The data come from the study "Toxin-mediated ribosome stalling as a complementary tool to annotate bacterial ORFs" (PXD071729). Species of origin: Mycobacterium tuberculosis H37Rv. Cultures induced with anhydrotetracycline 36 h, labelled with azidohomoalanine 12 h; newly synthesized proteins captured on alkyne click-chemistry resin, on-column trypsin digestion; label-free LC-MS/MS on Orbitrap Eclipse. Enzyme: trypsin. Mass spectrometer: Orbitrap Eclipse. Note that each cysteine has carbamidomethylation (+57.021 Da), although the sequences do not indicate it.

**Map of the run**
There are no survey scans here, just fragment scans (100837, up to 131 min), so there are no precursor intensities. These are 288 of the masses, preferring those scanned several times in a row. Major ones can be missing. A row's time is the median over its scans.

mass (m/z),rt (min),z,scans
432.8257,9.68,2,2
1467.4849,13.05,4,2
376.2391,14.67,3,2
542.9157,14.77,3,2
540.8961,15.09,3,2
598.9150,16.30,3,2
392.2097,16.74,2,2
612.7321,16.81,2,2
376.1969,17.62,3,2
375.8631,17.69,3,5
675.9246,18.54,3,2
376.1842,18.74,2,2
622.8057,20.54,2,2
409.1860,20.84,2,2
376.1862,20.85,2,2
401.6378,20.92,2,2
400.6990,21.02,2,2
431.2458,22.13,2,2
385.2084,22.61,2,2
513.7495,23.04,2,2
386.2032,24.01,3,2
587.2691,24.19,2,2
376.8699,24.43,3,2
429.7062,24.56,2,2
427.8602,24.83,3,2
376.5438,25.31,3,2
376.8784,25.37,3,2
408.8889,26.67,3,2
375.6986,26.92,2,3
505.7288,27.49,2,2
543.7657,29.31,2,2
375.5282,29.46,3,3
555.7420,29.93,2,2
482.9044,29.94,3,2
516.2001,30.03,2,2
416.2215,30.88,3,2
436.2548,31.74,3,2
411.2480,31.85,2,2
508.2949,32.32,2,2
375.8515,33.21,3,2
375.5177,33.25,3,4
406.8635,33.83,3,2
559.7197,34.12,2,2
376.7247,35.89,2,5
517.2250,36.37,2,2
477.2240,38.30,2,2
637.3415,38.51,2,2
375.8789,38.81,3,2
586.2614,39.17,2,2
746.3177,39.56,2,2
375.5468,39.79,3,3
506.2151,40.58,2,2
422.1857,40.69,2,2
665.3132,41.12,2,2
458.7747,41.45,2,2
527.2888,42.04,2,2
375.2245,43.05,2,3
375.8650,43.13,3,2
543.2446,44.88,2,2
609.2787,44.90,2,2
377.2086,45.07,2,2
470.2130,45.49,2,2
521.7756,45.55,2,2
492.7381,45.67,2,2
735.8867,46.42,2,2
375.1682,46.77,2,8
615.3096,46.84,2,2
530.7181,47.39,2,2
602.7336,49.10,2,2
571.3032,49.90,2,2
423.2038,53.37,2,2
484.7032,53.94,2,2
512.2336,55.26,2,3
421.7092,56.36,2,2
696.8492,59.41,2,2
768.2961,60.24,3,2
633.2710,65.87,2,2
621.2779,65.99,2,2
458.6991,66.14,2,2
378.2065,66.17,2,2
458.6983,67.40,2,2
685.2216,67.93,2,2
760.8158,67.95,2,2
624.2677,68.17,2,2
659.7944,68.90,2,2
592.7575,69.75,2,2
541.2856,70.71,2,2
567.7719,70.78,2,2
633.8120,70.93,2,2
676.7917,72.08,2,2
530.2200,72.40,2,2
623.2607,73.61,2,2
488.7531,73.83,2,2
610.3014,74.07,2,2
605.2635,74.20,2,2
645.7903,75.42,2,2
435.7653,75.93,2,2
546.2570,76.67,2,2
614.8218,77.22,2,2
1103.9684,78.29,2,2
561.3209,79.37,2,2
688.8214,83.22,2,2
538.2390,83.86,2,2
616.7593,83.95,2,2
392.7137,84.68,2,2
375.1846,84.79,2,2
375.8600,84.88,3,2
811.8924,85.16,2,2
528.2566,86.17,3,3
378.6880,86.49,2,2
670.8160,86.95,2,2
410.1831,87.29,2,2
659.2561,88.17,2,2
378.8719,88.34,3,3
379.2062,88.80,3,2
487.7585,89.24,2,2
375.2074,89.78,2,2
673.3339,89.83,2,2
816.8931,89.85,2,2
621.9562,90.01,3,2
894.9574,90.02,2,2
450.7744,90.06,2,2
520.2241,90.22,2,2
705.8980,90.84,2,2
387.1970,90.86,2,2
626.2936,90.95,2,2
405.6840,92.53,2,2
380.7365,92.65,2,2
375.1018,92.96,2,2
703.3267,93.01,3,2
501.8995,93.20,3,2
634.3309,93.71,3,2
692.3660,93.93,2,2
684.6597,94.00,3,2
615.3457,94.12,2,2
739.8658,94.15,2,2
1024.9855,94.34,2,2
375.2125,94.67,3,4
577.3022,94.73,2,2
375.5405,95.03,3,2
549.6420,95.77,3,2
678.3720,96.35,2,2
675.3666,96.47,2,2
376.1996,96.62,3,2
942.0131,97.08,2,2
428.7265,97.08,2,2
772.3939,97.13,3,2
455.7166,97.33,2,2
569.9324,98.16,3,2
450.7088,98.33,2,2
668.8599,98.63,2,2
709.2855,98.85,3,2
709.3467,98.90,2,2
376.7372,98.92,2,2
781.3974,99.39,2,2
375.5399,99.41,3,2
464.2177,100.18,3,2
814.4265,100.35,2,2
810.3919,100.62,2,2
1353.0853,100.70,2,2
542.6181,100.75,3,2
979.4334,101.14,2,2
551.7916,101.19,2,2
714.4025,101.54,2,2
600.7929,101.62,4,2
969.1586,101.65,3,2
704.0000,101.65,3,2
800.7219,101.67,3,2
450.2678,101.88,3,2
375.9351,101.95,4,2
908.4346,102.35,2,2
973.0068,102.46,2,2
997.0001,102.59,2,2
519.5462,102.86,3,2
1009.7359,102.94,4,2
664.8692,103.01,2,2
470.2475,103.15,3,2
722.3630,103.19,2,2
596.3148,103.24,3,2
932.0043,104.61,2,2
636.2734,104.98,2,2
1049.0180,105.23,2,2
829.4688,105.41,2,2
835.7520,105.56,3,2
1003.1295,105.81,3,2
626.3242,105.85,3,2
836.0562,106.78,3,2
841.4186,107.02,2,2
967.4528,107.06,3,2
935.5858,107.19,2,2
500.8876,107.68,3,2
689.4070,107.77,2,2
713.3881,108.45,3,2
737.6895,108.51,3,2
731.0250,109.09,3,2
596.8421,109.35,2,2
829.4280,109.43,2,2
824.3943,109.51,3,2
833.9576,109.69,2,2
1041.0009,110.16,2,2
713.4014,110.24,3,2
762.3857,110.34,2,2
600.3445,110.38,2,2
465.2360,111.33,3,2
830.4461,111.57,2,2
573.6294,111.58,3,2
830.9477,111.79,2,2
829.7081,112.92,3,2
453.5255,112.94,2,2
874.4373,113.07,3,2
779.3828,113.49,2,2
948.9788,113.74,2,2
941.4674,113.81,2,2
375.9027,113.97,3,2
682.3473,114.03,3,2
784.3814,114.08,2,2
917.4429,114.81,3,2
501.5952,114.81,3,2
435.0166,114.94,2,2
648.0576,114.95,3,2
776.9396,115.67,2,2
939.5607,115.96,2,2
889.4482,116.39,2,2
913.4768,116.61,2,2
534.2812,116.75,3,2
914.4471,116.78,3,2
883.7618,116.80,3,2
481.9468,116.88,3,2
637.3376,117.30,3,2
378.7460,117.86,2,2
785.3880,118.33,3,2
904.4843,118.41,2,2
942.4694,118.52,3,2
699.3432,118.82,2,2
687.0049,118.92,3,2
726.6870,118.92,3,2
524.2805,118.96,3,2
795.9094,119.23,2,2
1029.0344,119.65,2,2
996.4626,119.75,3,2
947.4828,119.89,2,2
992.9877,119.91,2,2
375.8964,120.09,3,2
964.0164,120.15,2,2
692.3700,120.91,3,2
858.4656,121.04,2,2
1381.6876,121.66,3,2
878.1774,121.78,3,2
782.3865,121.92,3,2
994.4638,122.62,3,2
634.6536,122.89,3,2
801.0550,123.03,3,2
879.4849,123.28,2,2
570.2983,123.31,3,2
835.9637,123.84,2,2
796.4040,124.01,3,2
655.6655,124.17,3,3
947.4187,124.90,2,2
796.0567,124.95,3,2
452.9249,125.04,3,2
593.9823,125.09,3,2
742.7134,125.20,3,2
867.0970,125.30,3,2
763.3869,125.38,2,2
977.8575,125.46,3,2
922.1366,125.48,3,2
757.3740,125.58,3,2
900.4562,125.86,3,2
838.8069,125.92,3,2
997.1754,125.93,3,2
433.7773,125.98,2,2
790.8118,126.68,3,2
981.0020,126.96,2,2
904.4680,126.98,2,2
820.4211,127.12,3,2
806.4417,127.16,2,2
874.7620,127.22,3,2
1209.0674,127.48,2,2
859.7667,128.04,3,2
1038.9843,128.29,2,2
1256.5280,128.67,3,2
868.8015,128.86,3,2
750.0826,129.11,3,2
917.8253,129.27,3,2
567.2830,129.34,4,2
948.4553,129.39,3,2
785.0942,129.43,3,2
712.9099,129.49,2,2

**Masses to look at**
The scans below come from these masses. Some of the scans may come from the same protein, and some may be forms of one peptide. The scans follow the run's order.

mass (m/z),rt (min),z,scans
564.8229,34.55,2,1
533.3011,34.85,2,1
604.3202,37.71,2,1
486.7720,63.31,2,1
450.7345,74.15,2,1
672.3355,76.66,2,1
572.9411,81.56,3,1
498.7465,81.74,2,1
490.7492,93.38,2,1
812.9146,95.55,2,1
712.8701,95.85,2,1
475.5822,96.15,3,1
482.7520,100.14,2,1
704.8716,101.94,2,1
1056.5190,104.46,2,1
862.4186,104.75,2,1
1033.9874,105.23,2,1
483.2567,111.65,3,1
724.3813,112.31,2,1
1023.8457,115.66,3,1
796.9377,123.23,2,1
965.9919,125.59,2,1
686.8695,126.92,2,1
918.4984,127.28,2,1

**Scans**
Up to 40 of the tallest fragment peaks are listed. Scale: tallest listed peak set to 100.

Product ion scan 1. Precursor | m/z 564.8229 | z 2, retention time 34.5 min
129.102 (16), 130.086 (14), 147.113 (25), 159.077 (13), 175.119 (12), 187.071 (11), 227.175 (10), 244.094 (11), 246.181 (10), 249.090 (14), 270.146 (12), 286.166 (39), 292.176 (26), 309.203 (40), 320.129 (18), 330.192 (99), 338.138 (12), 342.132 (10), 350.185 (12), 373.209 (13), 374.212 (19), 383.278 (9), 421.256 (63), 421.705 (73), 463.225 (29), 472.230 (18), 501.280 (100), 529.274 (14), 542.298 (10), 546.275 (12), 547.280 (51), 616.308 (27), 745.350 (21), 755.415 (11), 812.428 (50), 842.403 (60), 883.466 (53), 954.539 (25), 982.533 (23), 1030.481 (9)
Shortlist: {"RIIGQEDAVK": 0.90}
Source protein: ATP-dependent Clp protease ATP-binding subunit ClpC1 (clpC1, P9WPC9)
Ion assignments: 129.102 y(1)-H2O, 130.086 y(1)-NH3, 147.113 y(1), 246.181 y(2), 383.278 b(3), 812.428 b(7), 883.466 b(8), 954.539 a(9), 982.533 b(9)
Probably mixed in: VSTPEDPASAR (2+), giving 175.119 y(1), 501.280 y(5), 616.308 y(6), 745.350 y(7), 842.403 y(8), 1030.481 y(10)

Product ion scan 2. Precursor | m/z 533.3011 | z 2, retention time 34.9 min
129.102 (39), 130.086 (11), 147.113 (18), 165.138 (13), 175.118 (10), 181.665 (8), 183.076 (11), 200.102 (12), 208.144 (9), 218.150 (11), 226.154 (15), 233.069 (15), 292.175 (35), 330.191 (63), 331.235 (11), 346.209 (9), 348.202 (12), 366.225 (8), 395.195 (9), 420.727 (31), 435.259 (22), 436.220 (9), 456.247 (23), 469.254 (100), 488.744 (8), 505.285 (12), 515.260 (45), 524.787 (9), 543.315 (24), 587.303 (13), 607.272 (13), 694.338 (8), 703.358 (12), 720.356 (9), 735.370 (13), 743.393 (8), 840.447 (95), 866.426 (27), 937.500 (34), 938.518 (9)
Shortlist: {"KPPAEPDLAK": 0.99}
Source protein: ATP-dependent Clp protease ATP-binding subunit ClpC1 (clpC1, P9WPC9)
Ion assignments: 129.102 y(1)-H2O, 130.086 y(1)-NH3, 147.113 y(1), 208.144 b(2)-H2O, 218.150 y(2), 226.154 b(2), 331.235 y(3), 395.195 int. PPAE, 420.727 y(8) 2+, 469.254 y(9) 2+, 524.787 precursor-NH3 2+, 543.315 y(5), 607.272 int. PPAEPD, 735.370 b(7), 743.393 y(7), 840.447 y(8), 937.500 y(9)

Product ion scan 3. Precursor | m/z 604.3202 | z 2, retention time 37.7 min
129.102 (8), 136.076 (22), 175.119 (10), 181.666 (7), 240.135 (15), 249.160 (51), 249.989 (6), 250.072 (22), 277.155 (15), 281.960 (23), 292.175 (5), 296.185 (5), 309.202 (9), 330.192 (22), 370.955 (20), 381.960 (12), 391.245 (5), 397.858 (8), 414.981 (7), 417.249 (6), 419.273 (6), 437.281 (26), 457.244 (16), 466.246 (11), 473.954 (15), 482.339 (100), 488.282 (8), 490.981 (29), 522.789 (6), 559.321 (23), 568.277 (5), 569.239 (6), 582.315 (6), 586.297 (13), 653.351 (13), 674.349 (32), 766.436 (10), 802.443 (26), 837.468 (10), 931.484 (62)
Shortlist: {"YIEKDAALER": 0.99}
Source protein: ATP-dependent Clp protease ATP-binding subunit ClpC1 (clpC1, P9WPC9)
Ion assignments: 136.076 Y immonium, 175.119 y(1), 249.160 a(2), 277.155 b(2), 417.249 y(3), 457.244 y(8)-H2O 2+, 466.246 y(8) 2+, 488.282 y(4), 522.789 y(9) 2+, 559.321 y(5), 674.349 y(6), 802.443 y(7), 931.484 y(8)
Probably mixed in: DANAAIAAAQHR (2+), giving 582.315 y(5), 653.351 y(6), 766.436 y(7), 837.468 y(8)

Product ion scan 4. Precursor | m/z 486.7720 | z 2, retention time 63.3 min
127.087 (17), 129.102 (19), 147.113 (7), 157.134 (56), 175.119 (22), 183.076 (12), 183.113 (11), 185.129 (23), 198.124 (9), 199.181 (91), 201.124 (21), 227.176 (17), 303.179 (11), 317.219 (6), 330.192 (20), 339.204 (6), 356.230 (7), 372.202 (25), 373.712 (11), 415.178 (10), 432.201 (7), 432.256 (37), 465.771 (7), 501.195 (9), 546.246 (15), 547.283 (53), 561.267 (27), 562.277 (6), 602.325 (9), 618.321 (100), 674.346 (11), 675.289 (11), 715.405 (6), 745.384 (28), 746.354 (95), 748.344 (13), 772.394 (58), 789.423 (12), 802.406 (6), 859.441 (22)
Shortlist: {"IIGQEDAVK": 0.95}
Source protein: ATP-dependent Clp protease ATP-binding subunit ClpC1 (clpC1, P9WPC9)
Ion assignments: 129.102 y(1)-H2O, 147.113 y(1), 199.181 a(2), 227.176 b(2), 317.219 y(3)
Probably mixed in: EVALEEGAR (2+), giving 175.119 y(1), 303.179 y(3), 561.267 y(5), 674.346 y(6), 745.384 y(7)

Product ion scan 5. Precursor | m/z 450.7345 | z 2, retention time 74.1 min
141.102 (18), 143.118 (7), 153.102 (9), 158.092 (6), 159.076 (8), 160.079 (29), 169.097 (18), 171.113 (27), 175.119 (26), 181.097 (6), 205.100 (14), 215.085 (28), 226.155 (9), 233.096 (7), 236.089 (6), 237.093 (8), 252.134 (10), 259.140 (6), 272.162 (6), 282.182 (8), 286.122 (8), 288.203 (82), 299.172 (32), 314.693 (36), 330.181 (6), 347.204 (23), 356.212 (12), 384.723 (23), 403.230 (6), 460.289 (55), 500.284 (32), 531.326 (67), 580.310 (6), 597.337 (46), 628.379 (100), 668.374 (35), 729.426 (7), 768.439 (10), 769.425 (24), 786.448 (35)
Shortlist: {"MTAPPDLR": 0.99}
Source protein: ATP-dependent Clp protease ATP-binding subunit ClpC1 (clpC1, P9WPC9)
Ion assignments: 158.092 y(1)-NH3, 175.119 y(1), 205.100 a(2), 215.085 b(2)-H2O, 233.096 b(2), 286.122 b(3)-H2O, 288.203 y(2), 299.172 y(5) 2+, 403.230 y(3), 500.284 y(4), 580.310 y(5)-NH3, 597.337 y(5), 668.374 y(6), 769.425 y(7)
Probably mixed in: IGTPALATR (2+), giving 171.113 b(2), 272.162 b(3), 347.204 y(3), 460.289 y(4), 531.326 y(5), 628.379 y(6), 729.426 y(7), 786.448 y(8)

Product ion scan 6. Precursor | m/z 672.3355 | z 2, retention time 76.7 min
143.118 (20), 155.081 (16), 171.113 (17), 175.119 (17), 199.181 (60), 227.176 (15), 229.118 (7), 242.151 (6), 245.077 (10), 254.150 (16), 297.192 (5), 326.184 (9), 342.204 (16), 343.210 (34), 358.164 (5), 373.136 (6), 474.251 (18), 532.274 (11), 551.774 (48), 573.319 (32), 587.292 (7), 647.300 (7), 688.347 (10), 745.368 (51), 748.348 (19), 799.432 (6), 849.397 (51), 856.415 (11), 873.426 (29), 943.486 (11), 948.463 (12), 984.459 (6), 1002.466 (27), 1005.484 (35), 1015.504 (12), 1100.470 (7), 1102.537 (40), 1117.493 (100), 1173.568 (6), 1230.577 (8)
Shortlist: {"IIDEQGDVMPAR": 0.99}
Source protein: Putative ligase Rv1013 (pks16, O05598)
Ion assignments: 175.119 y(1), 199.181 a(2), 227.176 b(2), 229.118 int. ID, 245.077 int. DE, 326.184 y(3)-NH3, 342.204 b(3), 343.210 y(3), 358.164 int. IDE, 373.136 int. DEQ, 474.251 y(4), 573.319 y(5), 688.347 y(6), 745.368 y(7), 873.426 y(8), 984.459 y(9)-H2O, 1002.466 y(9), 1100.470 y(10)-NH3, 1117.493 y(10), 1230.577 y(11)
Probably mixed in: AVAPGVTTDELDR (2+), giving 171.113 b(2), 242.151 b(3), 532.274 y(4), 647.300 y(5), 748.348 y(6), 849.397 y(7), 948.463 y(8), 1005.484 y(9), 1102.537 y(10)

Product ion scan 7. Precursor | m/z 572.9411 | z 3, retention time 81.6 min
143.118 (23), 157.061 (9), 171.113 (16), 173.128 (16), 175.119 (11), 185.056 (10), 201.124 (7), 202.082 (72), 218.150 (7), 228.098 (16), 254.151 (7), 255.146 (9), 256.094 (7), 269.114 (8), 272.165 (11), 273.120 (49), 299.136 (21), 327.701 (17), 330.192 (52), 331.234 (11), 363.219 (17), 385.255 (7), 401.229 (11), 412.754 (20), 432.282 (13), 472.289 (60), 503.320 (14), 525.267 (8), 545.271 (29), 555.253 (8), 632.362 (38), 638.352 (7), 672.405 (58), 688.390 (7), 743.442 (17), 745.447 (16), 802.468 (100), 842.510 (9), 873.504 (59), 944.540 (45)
Shortlist: {"TATTGM(ox)VTGEPHM(ox)PVR": 0.45, "something else": 0.55}
Source protein: Putative ligase Rv1013 (pks16, O05598), if the peptide is right
Ion assignments: 175.119 y(1), 688.390 y(6)-CH4SO
Probably mixed in: SNAAGIEATLAK (2+), giving 202.082 b(2), 218.150 y(2), 273.120 b(3), 331.234 y(3), 432.282 y(4), 503.320 y(5), 632.362 y(6), 745.447 y(7), 802.468 y(8), 873.504 y(9), 944.540 y(10)

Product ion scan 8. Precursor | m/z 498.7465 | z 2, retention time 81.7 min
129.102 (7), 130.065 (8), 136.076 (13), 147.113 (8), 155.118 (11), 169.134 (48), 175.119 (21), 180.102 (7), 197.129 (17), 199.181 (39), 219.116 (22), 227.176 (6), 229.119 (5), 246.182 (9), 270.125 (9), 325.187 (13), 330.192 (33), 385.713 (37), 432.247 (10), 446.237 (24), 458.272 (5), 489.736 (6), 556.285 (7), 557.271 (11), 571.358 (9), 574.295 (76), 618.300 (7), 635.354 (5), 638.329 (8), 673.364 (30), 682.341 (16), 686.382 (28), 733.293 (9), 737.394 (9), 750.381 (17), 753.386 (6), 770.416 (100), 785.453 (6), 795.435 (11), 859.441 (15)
Shortlist: {"M(ox)VDLM(ox)ISR": 0.90}
Source protein: ATP-dependent Clp protease ATP-binding subunit ClpC1 (clpC1, P9WPC9)
Ion assignments: 175.119 y(1), 219.116 a(2), 458.272 y(4)-CH4SO, 489.736 precursor-H2O 2+, 571.358 y(5)-CH4SO, 635.354 y(5), 686.382 y(6)-CH4SO, 750.381 y(6), 785.453 y(7)-CH4SO
Probably mixed in: LIPVQAAER (2+), giving 227.176 b(2), 446.237 y(4), 574.295 y(5), 673.364 y(6), 770.416 y(7)

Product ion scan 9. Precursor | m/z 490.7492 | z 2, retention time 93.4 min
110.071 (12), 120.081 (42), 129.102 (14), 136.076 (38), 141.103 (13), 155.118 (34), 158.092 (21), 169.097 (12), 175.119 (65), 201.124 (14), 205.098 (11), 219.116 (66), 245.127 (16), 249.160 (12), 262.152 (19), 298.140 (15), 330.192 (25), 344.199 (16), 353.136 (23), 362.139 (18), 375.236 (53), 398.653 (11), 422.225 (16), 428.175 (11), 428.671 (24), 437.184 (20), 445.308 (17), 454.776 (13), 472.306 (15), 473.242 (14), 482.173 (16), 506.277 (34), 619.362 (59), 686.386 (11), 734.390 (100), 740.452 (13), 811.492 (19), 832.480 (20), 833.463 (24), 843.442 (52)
Compared with scan 8, the neutral mass is about 15.99 Da lighter. Shared peaks include scan 8's y(1). Shifted by that mass: that scan's y(5) to 619.362, y(6) to 734.390.
Shortlist: {"M(ox)VDLMISR": 0.99}
Source protein: ATP-dependent Clp protease ATP-binding subunit ClpC1 (clpC1, P9WPC9)
Ion assignments: 158.092 y(1)-NH3, 175.119 y(1), 201.124 int. IS, 219.116 a(2), 245.127 y(2)-NH3, 262.152 y(2), 298.140 b(3)-CH4SO, 362.139 b(3), 375.236 y(3), 473.242 int. DLMI, 506.277 y(4), 619.362 y(5), 734.390 y(6), 833.463 y(7)

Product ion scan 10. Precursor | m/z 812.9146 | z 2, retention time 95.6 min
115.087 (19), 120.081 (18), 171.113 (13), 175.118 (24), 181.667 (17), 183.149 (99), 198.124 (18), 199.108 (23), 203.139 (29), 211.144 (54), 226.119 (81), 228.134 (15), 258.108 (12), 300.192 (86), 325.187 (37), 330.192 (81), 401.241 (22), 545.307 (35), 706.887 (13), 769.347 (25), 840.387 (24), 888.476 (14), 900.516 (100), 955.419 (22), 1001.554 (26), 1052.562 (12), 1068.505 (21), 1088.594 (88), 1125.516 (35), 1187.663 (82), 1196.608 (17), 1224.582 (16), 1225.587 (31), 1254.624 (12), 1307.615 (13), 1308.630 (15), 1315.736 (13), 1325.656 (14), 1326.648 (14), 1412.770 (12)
Shortlist: {"STSEQVHADLGVTPLA": 0.99}
Source protein: Uncharacterized protein Rv1815 (Rv1815, P9WLR9) (or a close relative)
Ion assignments: 203.139 y(2), 258.108 b(3)-H2O, 300.192 y(3), 401.241 y(4), 769.347 b(7), 840.387 b(8), 955.419 b(9), 1068.505 b(10), 1125.516 b(11), 1224.582 b(12), 1307.615 b(13)-H2O, 1308.630 b(13)-NH3, 1325.656 b(13)

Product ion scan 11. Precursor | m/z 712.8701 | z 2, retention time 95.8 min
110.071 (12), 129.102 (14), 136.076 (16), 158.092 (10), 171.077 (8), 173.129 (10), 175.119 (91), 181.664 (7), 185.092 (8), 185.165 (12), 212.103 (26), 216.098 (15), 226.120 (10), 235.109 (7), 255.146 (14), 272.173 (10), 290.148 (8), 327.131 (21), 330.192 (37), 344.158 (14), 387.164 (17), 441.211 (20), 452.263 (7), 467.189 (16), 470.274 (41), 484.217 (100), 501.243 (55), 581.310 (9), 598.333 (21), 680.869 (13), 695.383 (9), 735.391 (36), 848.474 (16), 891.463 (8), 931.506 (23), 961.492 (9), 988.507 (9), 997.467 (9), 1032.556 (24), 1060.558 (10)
Shortlist: {"GASLTM(ox)LHQPTPR": 0.99}
Source protein: Putative ligase Rv1013 (pks16, O05598)
Ion assignments: 110.071 H immonium, 158.092 y(1)-NH3, 175.119 y(1), 216.098 b(3), 255.146 y(2)-NH3, 272.173 y(2), 452.263 y(4)-H2O, 470.274 y(4), 581.310 y(5)-NH3, 598.333 y(5), 680.869 precursor-CH4SO 2+, 735.391 y(6), 848.474 y(7), 1032.556 y(9)-CH4SO

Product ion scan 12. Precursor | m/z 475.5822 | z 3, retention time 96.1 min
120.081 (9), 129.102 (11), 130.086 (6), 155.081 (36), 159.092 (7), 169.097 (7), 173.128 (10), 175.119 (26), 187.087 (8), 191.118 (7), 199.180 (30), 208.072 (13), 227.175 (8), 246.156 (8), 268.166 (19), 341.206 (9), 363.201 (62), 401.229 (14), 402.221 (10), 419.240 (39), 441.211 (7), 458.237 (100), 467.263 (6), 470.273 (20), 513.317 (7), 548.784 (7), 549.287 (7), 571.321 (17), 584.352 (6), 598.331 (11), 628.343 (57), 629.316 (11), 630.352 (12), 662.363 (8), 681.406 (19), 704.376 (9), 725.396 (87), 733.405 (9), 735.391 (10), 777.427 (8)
The same neutral mass as scan 11, at another charge and at about the same time. Shared peaks include scan 11's y(1), y(4), y(5) and y(6).
Shortlist: {"GASLTM(ox)LHQPTPR": 0.90}
Source protein: Putative ligase Rv1013 (pks16, O05598)
Ion assignments: 175.119 y(1), 470.273 y(4), 548.784 y(9) 2+, 549.287 y(9) 2+ isotope, 598.331 y(5), 735.391 y(6)
Probably mixed in: LLPGLPADR (2+), giving 227.175 b(2), 458.237 y(4), 571.321 y(5), 628.343 y(6), 725.396 y(7)

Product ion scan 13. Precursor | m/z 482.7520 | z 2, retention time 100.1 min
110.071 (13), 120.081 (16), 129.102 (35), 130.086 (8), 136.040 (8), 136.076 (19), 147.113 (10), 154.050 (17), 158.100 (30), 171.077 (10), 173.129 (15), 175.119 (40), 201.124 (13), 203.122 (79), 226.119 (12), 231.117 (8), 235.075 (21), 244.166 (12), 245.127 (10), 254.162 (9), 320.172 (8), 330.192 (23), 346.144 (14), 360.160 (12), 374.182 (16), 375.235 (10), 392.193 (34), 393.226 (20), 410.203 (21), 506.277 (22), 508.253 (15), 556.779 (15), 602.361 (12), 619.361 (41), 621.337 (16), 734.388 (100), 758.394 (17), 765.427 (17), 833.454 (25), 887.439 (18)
Compared with scan 9, this peptide measures about 15.99 Da lighter. The peaks in common include that scan's y(1), y(3), y(4), y(5), y(6) and y(7). Shifted by that mass: scan 9's b(3) to 346.144.
Shortlist: {"MVDLMISR": 0.99}
Source protein: ATP-dependent Clp protease ATP-binding subunit ClpC1 (clpC1, P9WPC9)
Ion assignments: 173.129 int. IS-CO, 175.119 y(1), 201.124 int. IS, 203.122 a(2), 231.117 b(2), 245.127 y(2)-NH3, 346.144 b(3), 360.160 int. DLM, 375.235 y(3), 506.277 y(4), 619.361 y(5), 734.388 y(6), 833.454 y(7)
Probably mixed in: SM(ox)VPQEHLDFAR (3+), giving 235.075 b(2), 393.226 y(3), 508.253 y(4), 621.337 y(5), 758.394 y(6), 887.439 y(7)

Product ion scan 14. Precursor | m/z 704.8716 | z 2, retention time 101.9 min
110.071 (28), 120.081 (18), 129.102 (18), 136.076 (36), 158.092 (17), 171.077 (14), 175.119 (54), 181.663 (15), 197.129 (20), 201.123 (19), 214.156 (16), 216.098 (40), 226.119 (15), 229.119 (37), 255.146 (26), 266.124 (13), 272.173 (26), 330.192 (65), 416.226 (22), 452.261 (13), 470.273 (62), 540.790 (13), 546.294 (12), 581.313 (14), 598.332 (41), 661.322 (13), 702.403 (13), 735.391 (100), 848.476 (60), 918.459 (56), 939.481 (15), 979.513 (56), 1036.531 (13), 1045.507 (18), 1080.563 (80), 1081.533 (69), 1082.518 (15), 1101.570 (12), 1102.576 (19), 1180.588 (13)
Compared with scan 12, the neutral mass is about 16.00 Da lighter. The peaks in common include scan 12's y(1), y(4), y(5) and y(6). Moved by the same mass, divided by the ion's charge: that scan's y(9) 2+ to 540.790.
Shortlist: {"GASLTMLHQPTPR": 0.99}
Source protein: Putative ligase Rv1013 (pks16, O05598)
Ion assignments: 110.071 H immonium, 158.092 y(1)-NH3, 175.119 y(1), 201.123 int. SL, 216.098 b(3), 226.119 int. QP, 255.146 y(2)-NH3, 266.124 int. HQ, 272.173 y(2), 416.226 y(7)-NH3 2+, 452.261 y(4)-H2O, 470.273 y(4), 540.790 y(9) 2+, 581.313 y(5)-NH3, 598.332 y(5), 735.391 y(6), 848.476 y(7), 939.481 b(9), 979.513 y(8), 1036.531 b(10), 1080.563 y(9)

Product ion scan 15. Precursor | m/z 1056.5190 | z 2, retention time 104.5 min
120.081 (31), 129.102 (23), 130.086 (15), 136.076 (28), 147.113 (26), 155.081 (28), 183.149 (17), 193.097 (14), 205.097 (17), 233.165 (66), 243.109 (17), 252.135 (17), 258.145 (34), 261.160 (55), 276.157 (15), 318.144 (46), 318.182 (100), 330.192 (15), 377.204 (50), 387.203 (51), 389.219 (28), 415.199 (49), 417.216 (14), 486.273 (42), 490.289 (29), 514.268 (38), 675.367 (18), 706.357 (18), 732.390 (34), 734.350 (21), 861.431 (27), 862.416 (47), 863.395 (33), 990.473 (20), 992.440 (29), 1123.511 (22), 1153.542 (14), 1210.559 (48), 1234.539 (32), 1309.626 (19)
Shortlist: {"LFGAPPGYVGYEEGGQLTEK": 0.99}
Source protein: ATP-dependent Clp protease ATP-binding subunit ClpC1 (clpC1, P9WPC9)
Ion assignments: 120.081 F immonium, 129.102 y(1)-H2O, 130.086 y(1)-NH3, 136.076 Y immonium, 147.113 y(1), 155.081 int. PG, 205.097 int. FG, 233.165 a(2), 243.109 int. GGQ, 252.135 int. PPG, 258.145 y(2)-H2O, 261.160 b(2), 276.157 y(2), 318.144 int. PGY, 318.182 b(3), 377.204 y(3), 389.219 b(4), 415.199 int. PPGY, 417.216 int. PGYV, 486.273 b(5), 490.289 y(4), 514.268 int. PPGYV, 675.367 y(6), 732.390 y(7), 861.431 y(8), 862.416 y(16) 2+, 990.473 y(9), 1153.542 y(10), 1210.559 y(11), 1309.626 y(12)

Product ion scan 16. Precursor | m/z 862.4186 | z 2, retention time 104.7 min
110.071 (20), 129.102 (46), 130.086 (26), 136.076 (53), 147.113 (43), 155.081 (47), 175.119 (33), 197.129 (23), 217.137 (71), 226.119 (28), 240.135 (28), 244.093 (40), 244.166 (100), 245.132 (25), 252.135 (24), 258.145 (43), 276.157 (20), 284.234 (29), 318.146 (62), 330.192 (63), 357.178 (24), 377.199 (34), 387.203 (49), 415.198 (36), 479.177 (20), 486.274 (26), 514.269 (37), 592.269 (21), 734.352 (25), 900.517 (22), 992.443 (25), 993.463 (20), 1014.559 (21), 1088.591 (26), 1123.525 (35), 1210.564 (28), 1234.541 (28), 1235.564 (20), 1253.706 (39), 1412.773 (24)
Relative to scan 15, this peptide measures about 388.20 Da lighter. Shared peaks include scan 15's y(1), y(2), y(3) and y(11).
Shortlist: {"PPGYVGYEEGGQLTEK": 0.90}
Source protein: ATP-dependent Clp protease ATP-binding subunit ClpC1 (clpC1, P9WPC9)
Ion assignments: 129.102 y(1)-H2O, 130.086 y(1)-NH3, 136.076 Y immonium, 147.113 y(1), 244.093 int. EGG, 252.135 b(3), 258.145 y(2)-H2O, 276.157 y(2), 318.146 int. PGY, 377.199 y(3), 387.203 a(4), 415.198 b(4), 479.177 int. GYEE, 486.274 a(5), 514.269 b(5), 734.352 b(7), 992.443 b(9), 1210.564 y(11), 1234.541 b(12)

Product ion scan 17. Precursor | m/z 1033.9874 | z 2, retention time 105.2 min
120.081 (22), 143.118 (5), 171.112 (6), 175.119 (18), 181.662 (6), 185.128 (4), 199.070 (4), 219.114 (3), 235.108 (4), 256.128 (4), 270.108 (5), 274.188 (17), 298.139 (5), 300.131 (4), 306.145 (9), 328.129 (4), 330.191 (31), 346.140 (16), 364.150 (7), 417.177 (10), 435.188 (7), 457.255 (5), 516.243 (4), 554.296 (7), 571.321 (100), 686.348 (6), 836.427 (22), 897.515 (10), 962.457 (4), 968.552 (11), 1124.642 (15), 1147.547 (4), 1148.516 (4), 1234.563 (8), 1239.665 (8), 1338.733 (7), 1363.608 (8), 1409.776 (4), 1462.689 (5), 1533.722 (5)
Shortlist: {"ESFAVAVESNAFEDPAEVR": 0.99}
Source protein: Putative ligase Rv1013 (pks16, O05598)
Ion assignments: 120.081 F immonium, 143.118 int. AV-CO, 171.112 int. AV, 175.119 y(1), 199.070 b(2)-H2O, 219.114 int. FA, 235.108 int. SF, 274.188 y(2), 298.139 int. PAE, 306.145 int. SFA, 346.140 b(3)-H2O, 364.150 b(3), 417.177 b(4)-H2O, 435.188 b(4), 516.243 b(5)-H2O, 554.296 y(5)-NH3, 571.321 y(5), 686.348 y(6), 962.457 y(8), 1147.547 y(10), 1234.563 y(11), 1363.608 y(12), 1462.689 y(13), 1533.722 y(14)
Probably mixed in: ALVTATTAVDGVAPVGEQVLR (2+), giving 185.128 b(2), 897.515 y(8), 968.552 y(9), 1124.642 y(11), 1239.665 y(12), 1338.733 y(13), 1409.776 y(14)

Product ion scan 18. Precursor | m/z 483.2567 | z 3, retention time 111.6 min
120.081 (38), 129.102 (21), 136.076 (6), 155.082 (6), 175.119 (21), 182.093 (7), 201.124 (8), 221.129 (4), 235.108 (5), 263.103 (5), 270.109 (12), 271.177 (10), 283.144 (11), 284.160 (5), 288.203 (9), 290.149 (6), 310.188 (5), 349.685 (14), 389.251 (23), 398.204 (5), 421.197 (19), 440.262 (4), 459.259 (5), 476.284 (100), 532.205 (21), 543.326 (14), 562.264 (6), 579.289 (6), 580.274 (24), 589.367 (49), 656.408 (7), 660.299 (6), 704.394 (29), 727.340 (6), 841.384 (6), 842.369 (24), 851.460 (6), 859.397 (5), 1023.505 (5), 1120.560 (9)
Shortlist: {"QAKPGDFDLSTLR": 0.99}
Source protein: Putative ligase Rv1013 (pks16, O05598)
Ion assignments: 120.081 F immonium, 155.082 int. PG, 175.119 y(1), 182.093 b(2)-H2O, 201.124 int. LS, 235.108 int. DF-CO, 263.103 int. DF, 270.109 int. PGD, 271.177 y(2)-NH3, 288.203 y(2), 290.149 b(6)-H2O 2+, 310.188 b(3)-H2O, 389.251 y(3), 398.204 int. KPGD, 421.197 b(8)-H2O 2+, 459.259 y(4)-NH3, 476.284 y(4), 532.205 int. PGDFD, 579.289 b(6)-H2O, 580.274 b(6)-NH3, 589.367 y(5), 704.394 y(6), 727.340 b(7)-NH3, 841.384 b(8)-H2O, 842.369 b(8)-NH3, 851.460 y(7), 859.397 b(8), 1023.505 y(9), 1120.560 y(10)

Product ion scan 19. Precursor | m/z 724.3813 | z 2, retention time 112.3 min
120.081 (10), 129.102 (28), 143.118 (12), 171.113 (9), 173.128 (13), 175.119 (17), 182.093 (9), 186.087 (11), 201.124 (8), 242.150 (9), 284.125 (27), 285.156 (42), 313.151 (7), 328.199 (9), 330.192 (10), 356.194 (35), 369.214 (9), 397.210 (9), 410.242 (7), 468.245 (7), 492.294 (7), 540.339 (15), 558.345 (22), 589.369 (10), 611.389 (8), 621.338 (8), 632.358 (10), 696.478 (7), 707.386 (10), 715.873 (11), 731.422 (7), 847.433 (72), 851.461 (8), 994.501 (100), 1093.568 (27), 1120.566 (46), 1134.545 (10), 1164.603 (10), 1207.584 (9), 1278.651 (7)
Same neutral mass as scan 18, in a different charge state. Shared peaks include that scan's y(1), y(5), y(7) and y(10).
Shortlist: {"QAKPGDFDLSTLR": 0.90}
Source protein: Putative ligase Rv1013 (pks16, O05598)
Ion assignments: 120.081 F immonium, 175.119 y(1), 182.093 b(2)-H2O, 328.199 b(3), 589.369 y(5), 715.873 precursor-NH3 2+, 851.461 y(7), 1120.566 y(10)
Probably mixed in: AVNAVFPEEAVFR (2+), giving 171.113 b(2), 285.156 b(3), 356.194 b(4), 492.294 y(4), 621.338 y(5), 847.433 y(7), 994.501 y(8), 1093.568 y(9), 1164.603 y(10), 1278.651 y(11)

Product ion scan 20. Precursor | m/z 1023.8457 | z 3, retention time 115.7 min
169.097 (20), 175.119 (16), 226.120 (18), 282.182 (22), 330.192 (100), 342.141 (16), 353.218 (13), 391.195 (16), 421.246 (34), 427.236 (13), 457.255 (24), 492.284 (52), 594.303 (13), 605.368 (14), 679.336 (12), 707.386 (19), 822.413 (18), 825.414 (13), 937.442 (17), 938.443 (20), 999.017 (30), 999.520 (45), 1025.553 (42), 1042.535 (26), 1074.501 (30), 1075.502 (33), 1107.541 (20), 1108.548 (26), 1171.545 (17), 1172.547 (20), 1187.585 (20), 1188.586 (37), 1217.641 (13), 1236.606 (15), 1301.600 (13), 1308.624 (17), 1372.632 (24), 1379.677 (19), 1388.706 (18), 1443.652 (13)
Shortlist: {"SAGGSIETGQVSPQLGNVTVLHDDLYAGQR": 0.90}
Source protein: Putative thiosulfate sulfurtransferase SseB (sseB, P9WHF5)
Ion assignments: 175.119 y(1), 342.141 b(5)-H2O, 594.303 y(5), 707.386 y(6), 822.413 y(7), 937.442 y(8), 938.443 y(8) isotope, 1074.501 b(12), 1075.502 b(12) isotope, 1187.585 y(10)

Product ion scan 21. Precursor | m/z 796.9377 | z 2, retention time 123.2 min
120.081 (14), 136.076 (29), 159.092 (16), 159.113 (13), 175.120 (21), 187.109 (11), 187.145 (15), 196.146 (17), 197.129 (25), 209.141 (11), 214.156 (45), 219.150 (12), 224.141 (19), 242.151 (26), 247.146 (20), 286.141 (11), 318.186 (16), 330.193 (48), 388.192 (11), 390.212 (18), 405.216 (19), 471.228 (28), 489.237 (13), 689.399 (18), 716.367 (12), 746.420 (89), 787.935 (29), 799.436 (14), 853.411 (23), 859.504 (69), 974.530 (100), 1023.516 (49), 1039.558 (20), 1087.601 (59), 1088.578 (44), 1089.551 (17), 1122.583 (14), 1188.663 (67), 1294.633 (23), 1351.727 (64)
Shortlist: {"QLYTLDLGSLVAGSR": 0.99}
Source protein: ATP-dependent Clp protease ATP-binding subunit ClpC1 (clpC1, P9WPC9)
Ion assignments: 136.076 Y immonium, 175.120 y(1), 214.156 a(2), 224.141 b(2)-H2O, 242.151 b(2), 286.141 int. DLG, 388.192 b(3)-NH3, 390.212 y(4), 405.216 b(3), 489.237 b(4)-NH3, 689.399 y(7), 716.367 b(6)-H2O, 746.420 y(8), 787.935 precursor-H2O 2+, 859.504 y(9), 974.530 y(10), 1188.663 y(12), 1351.727 y(13)

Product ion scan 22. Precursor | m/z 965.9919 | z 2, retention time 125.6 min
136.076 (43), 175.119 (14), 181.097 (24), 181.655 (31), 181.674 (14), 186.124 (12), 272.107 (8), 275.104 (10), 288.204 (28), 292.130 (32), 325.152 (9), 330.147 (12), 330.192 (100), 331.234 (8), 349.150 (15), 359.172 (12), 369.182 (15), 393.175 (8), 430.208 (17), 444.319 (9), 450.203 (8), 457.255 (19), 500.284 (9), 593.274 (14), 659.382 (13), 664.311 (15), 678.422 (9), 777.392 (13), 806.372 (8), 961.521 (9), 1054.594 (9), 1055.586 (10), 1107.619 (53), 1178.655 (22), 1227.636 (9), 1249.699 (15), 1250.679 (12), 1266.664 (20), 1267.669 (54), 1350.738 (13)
Shortlist: {"YQGTMTAAPNFAYALLAK": 0.99}
Source protein: Putative ligase Rv1013 (pks16, O05598)
Ion assignments: 136.076 Y immonium, 275.104 b(2)-NH3, 292.130 b(2), 331.234 y(3), 349.150 b(3), 359.172 int. PNF, 430.208 int. APNF, 444.319 y(4), 450.203 b(4), 593.274 int. PNFAY, 664.311 int. PNFAYA, 678.422 y(6), 1107.619 y(10), 1178.655 y(11), 1249.699 y(12), 1350.738 y(13)

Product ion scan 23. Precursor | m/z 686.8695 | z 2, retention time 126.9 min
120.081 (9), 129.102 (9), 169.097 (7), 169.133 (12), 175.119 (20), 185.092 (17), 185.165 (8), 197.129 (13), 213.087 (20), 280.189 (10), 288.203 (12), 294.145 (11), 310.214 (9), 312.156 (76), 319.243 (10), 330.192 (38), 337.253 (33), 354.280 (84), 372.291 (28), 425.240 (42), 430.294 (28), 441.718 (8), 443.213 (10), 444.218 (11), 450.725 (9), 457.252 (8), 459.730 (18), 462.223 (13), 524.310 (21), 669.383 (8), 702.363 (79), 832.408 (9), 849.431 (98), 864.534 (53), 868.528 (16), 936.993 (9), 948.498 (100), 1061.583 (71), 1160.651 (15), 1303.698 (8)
Shortlist: {"DPVLVFPGMEIR": 0.99}
Source protein: Uncharacterized protein Rv1815 (Rv1815, P9WLR9) (or a close relative)
Ion assignments: 120.081 F immonium, 169.133 int. PV-CO, 175.119 y(1), 185.092 a(2), 197.129 int. PV, 213.087 b(2), 288.203 y(2), 294.145 b(3)-H2O, 310.214 int. PVL, 312.156 b(3), 425.240 b(4), 524.310 b(5), 702.363 y(6), 832.408 y(7)-NH3, 849.431 y(7), 948.498 y(8), 1061.583 y(9), 1160.651 y(10)

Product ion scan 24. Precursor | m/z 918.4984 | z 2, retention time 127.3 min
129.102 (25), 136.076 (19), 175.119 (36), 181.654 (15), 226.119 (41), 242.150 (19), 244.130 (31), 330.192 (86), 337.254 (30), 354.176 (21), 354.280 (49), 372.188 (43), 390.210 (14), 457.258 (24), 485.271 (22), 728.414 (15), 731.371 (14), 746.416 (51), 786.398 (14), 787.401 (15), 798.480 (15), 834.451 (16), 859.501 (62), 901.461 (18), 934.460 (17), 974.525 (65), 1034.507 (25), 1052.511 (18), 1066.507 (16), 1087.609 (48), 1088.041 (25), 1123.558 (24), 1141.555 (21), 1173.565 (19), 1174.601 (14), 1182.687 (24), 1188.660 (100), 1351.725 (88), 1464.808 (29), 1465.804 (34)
Relative to scan 21, this peptide measures about 243.12 Da heavier. Recurring here: that scan's y(1), y(4), y(8), y(9), y(10), y(12) and y(13). Shifted by that mass: that scan's b(2) to 485.271 (b(4) here).
Shortlist: {"DKQLYTLDLGSLVAGSR": 0.99}
Source protein: ATP-dependent Clp protease ATP-binding subunit ClpC1 (clpC1, P9WPC9)
Ion assignments: 136.076 Y immonium, 175.119 y(1), 226.119 b(2)-H2O, 242.150 int. QL, 244.130 b(2), 354.176 b(3)-H2O, 372.188 b(3), 390.210 y(4), 485.271 b(4), 731.371 b(6)-H2O, 746.416 y(8), 859.501 y(9), 974.525 y(10), 1087.609 y(11), 1188.660 y(12), 1351.725 y(13), 1464.808 y(14), 1465.804 y(14) isotope

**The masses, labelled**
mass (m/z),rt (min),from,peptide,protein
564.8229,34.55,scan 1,RIIGQEDAVK,clpC1
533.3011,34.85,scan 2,KPPAEPDLAK,clpC1
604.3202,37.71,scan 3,YIEKDAALER,clpC1
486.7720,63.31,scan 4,IIGQEDAVK,clpC1
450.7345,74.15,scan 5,MTAPPDLR,clpC1
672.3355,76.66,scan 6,IIDEQGDVMPAR,pks16
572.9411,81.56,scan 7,TATTGM(ox)VTGEPHM(ox)PVR (only a guess),"pks16, if the peptide is right"
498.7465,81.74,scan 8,M(ox)VDLM(ox)ISR,clpC1
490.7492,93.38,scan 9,M(ox)VDLMISR,clpC1
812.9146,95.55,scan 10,STSEQVHADLGVTPLA,Rv1815 (or a close relative)
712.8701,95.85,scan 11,GASLTM(ox)LHQPTPR,pks16
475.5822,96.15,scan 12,GASLTM(ox)LHQPTPR,pks16
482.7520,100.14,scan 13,MVDLMISR,clpC1
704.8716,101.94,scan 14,GASLTMLHQPTPR,pks16
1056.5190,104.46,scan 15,LFGAPPGYVGYEEGGQLTEK,clpC1
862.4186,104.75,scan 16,PPGYVGYEEGGQLTEK,clpC1
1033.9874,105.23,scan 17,ESFAVAVESNAFEDPAEVR,pks16
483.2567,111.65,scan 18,QAKPGDFDLSTLR,pks16
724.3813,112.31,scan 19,QAKPGDFDLSTLR,pks16
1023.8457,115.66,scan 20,SAGGSIETGQVSPQLGNVTVLHDDLYAGQR,sseB
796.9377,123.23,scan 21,QLYTLDLGSLVAGSR,clpC1
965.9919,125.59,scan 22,YQGTMTAAPNFAYALLAK,pks16
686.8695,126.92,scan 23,DPVLVFPGMEIR,Rv1815 (or a close relative)
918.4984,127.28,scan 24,DKQLYTLDLGSLVAGSR,clpC1

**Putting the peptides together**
- Scans 1, 2, 3, 4, 5, 8, 9, 13, 15, 16, 21 and 24: 10 peptides of ATP-dependent Clp protease ATP-binding subunit ClpC1 (clpC1, P9WPC9). These scans cover residues 244-260, 331-340, 415-422, 517-526, 594-613, 730-737 and 825-834 of its 848 residues.
- Scans 6, 11, 12, 14, 17, 18, 19 and 22: 5 peptides of Putative ligase Rv1013 (pks16, O05598). These scans cover residues 78-90, 245-262, 267-279, 373-384 and 479-497 of its 544 residues. Scan 7 may belong here too.
- Scans 10 and 23: 2 peptides of Uncharacterized protein Rv1815 (Rv1815, P9WLR9). These scans cover residues 28-39 and 206-221 of its 221 residues. Each could also come from a close relative.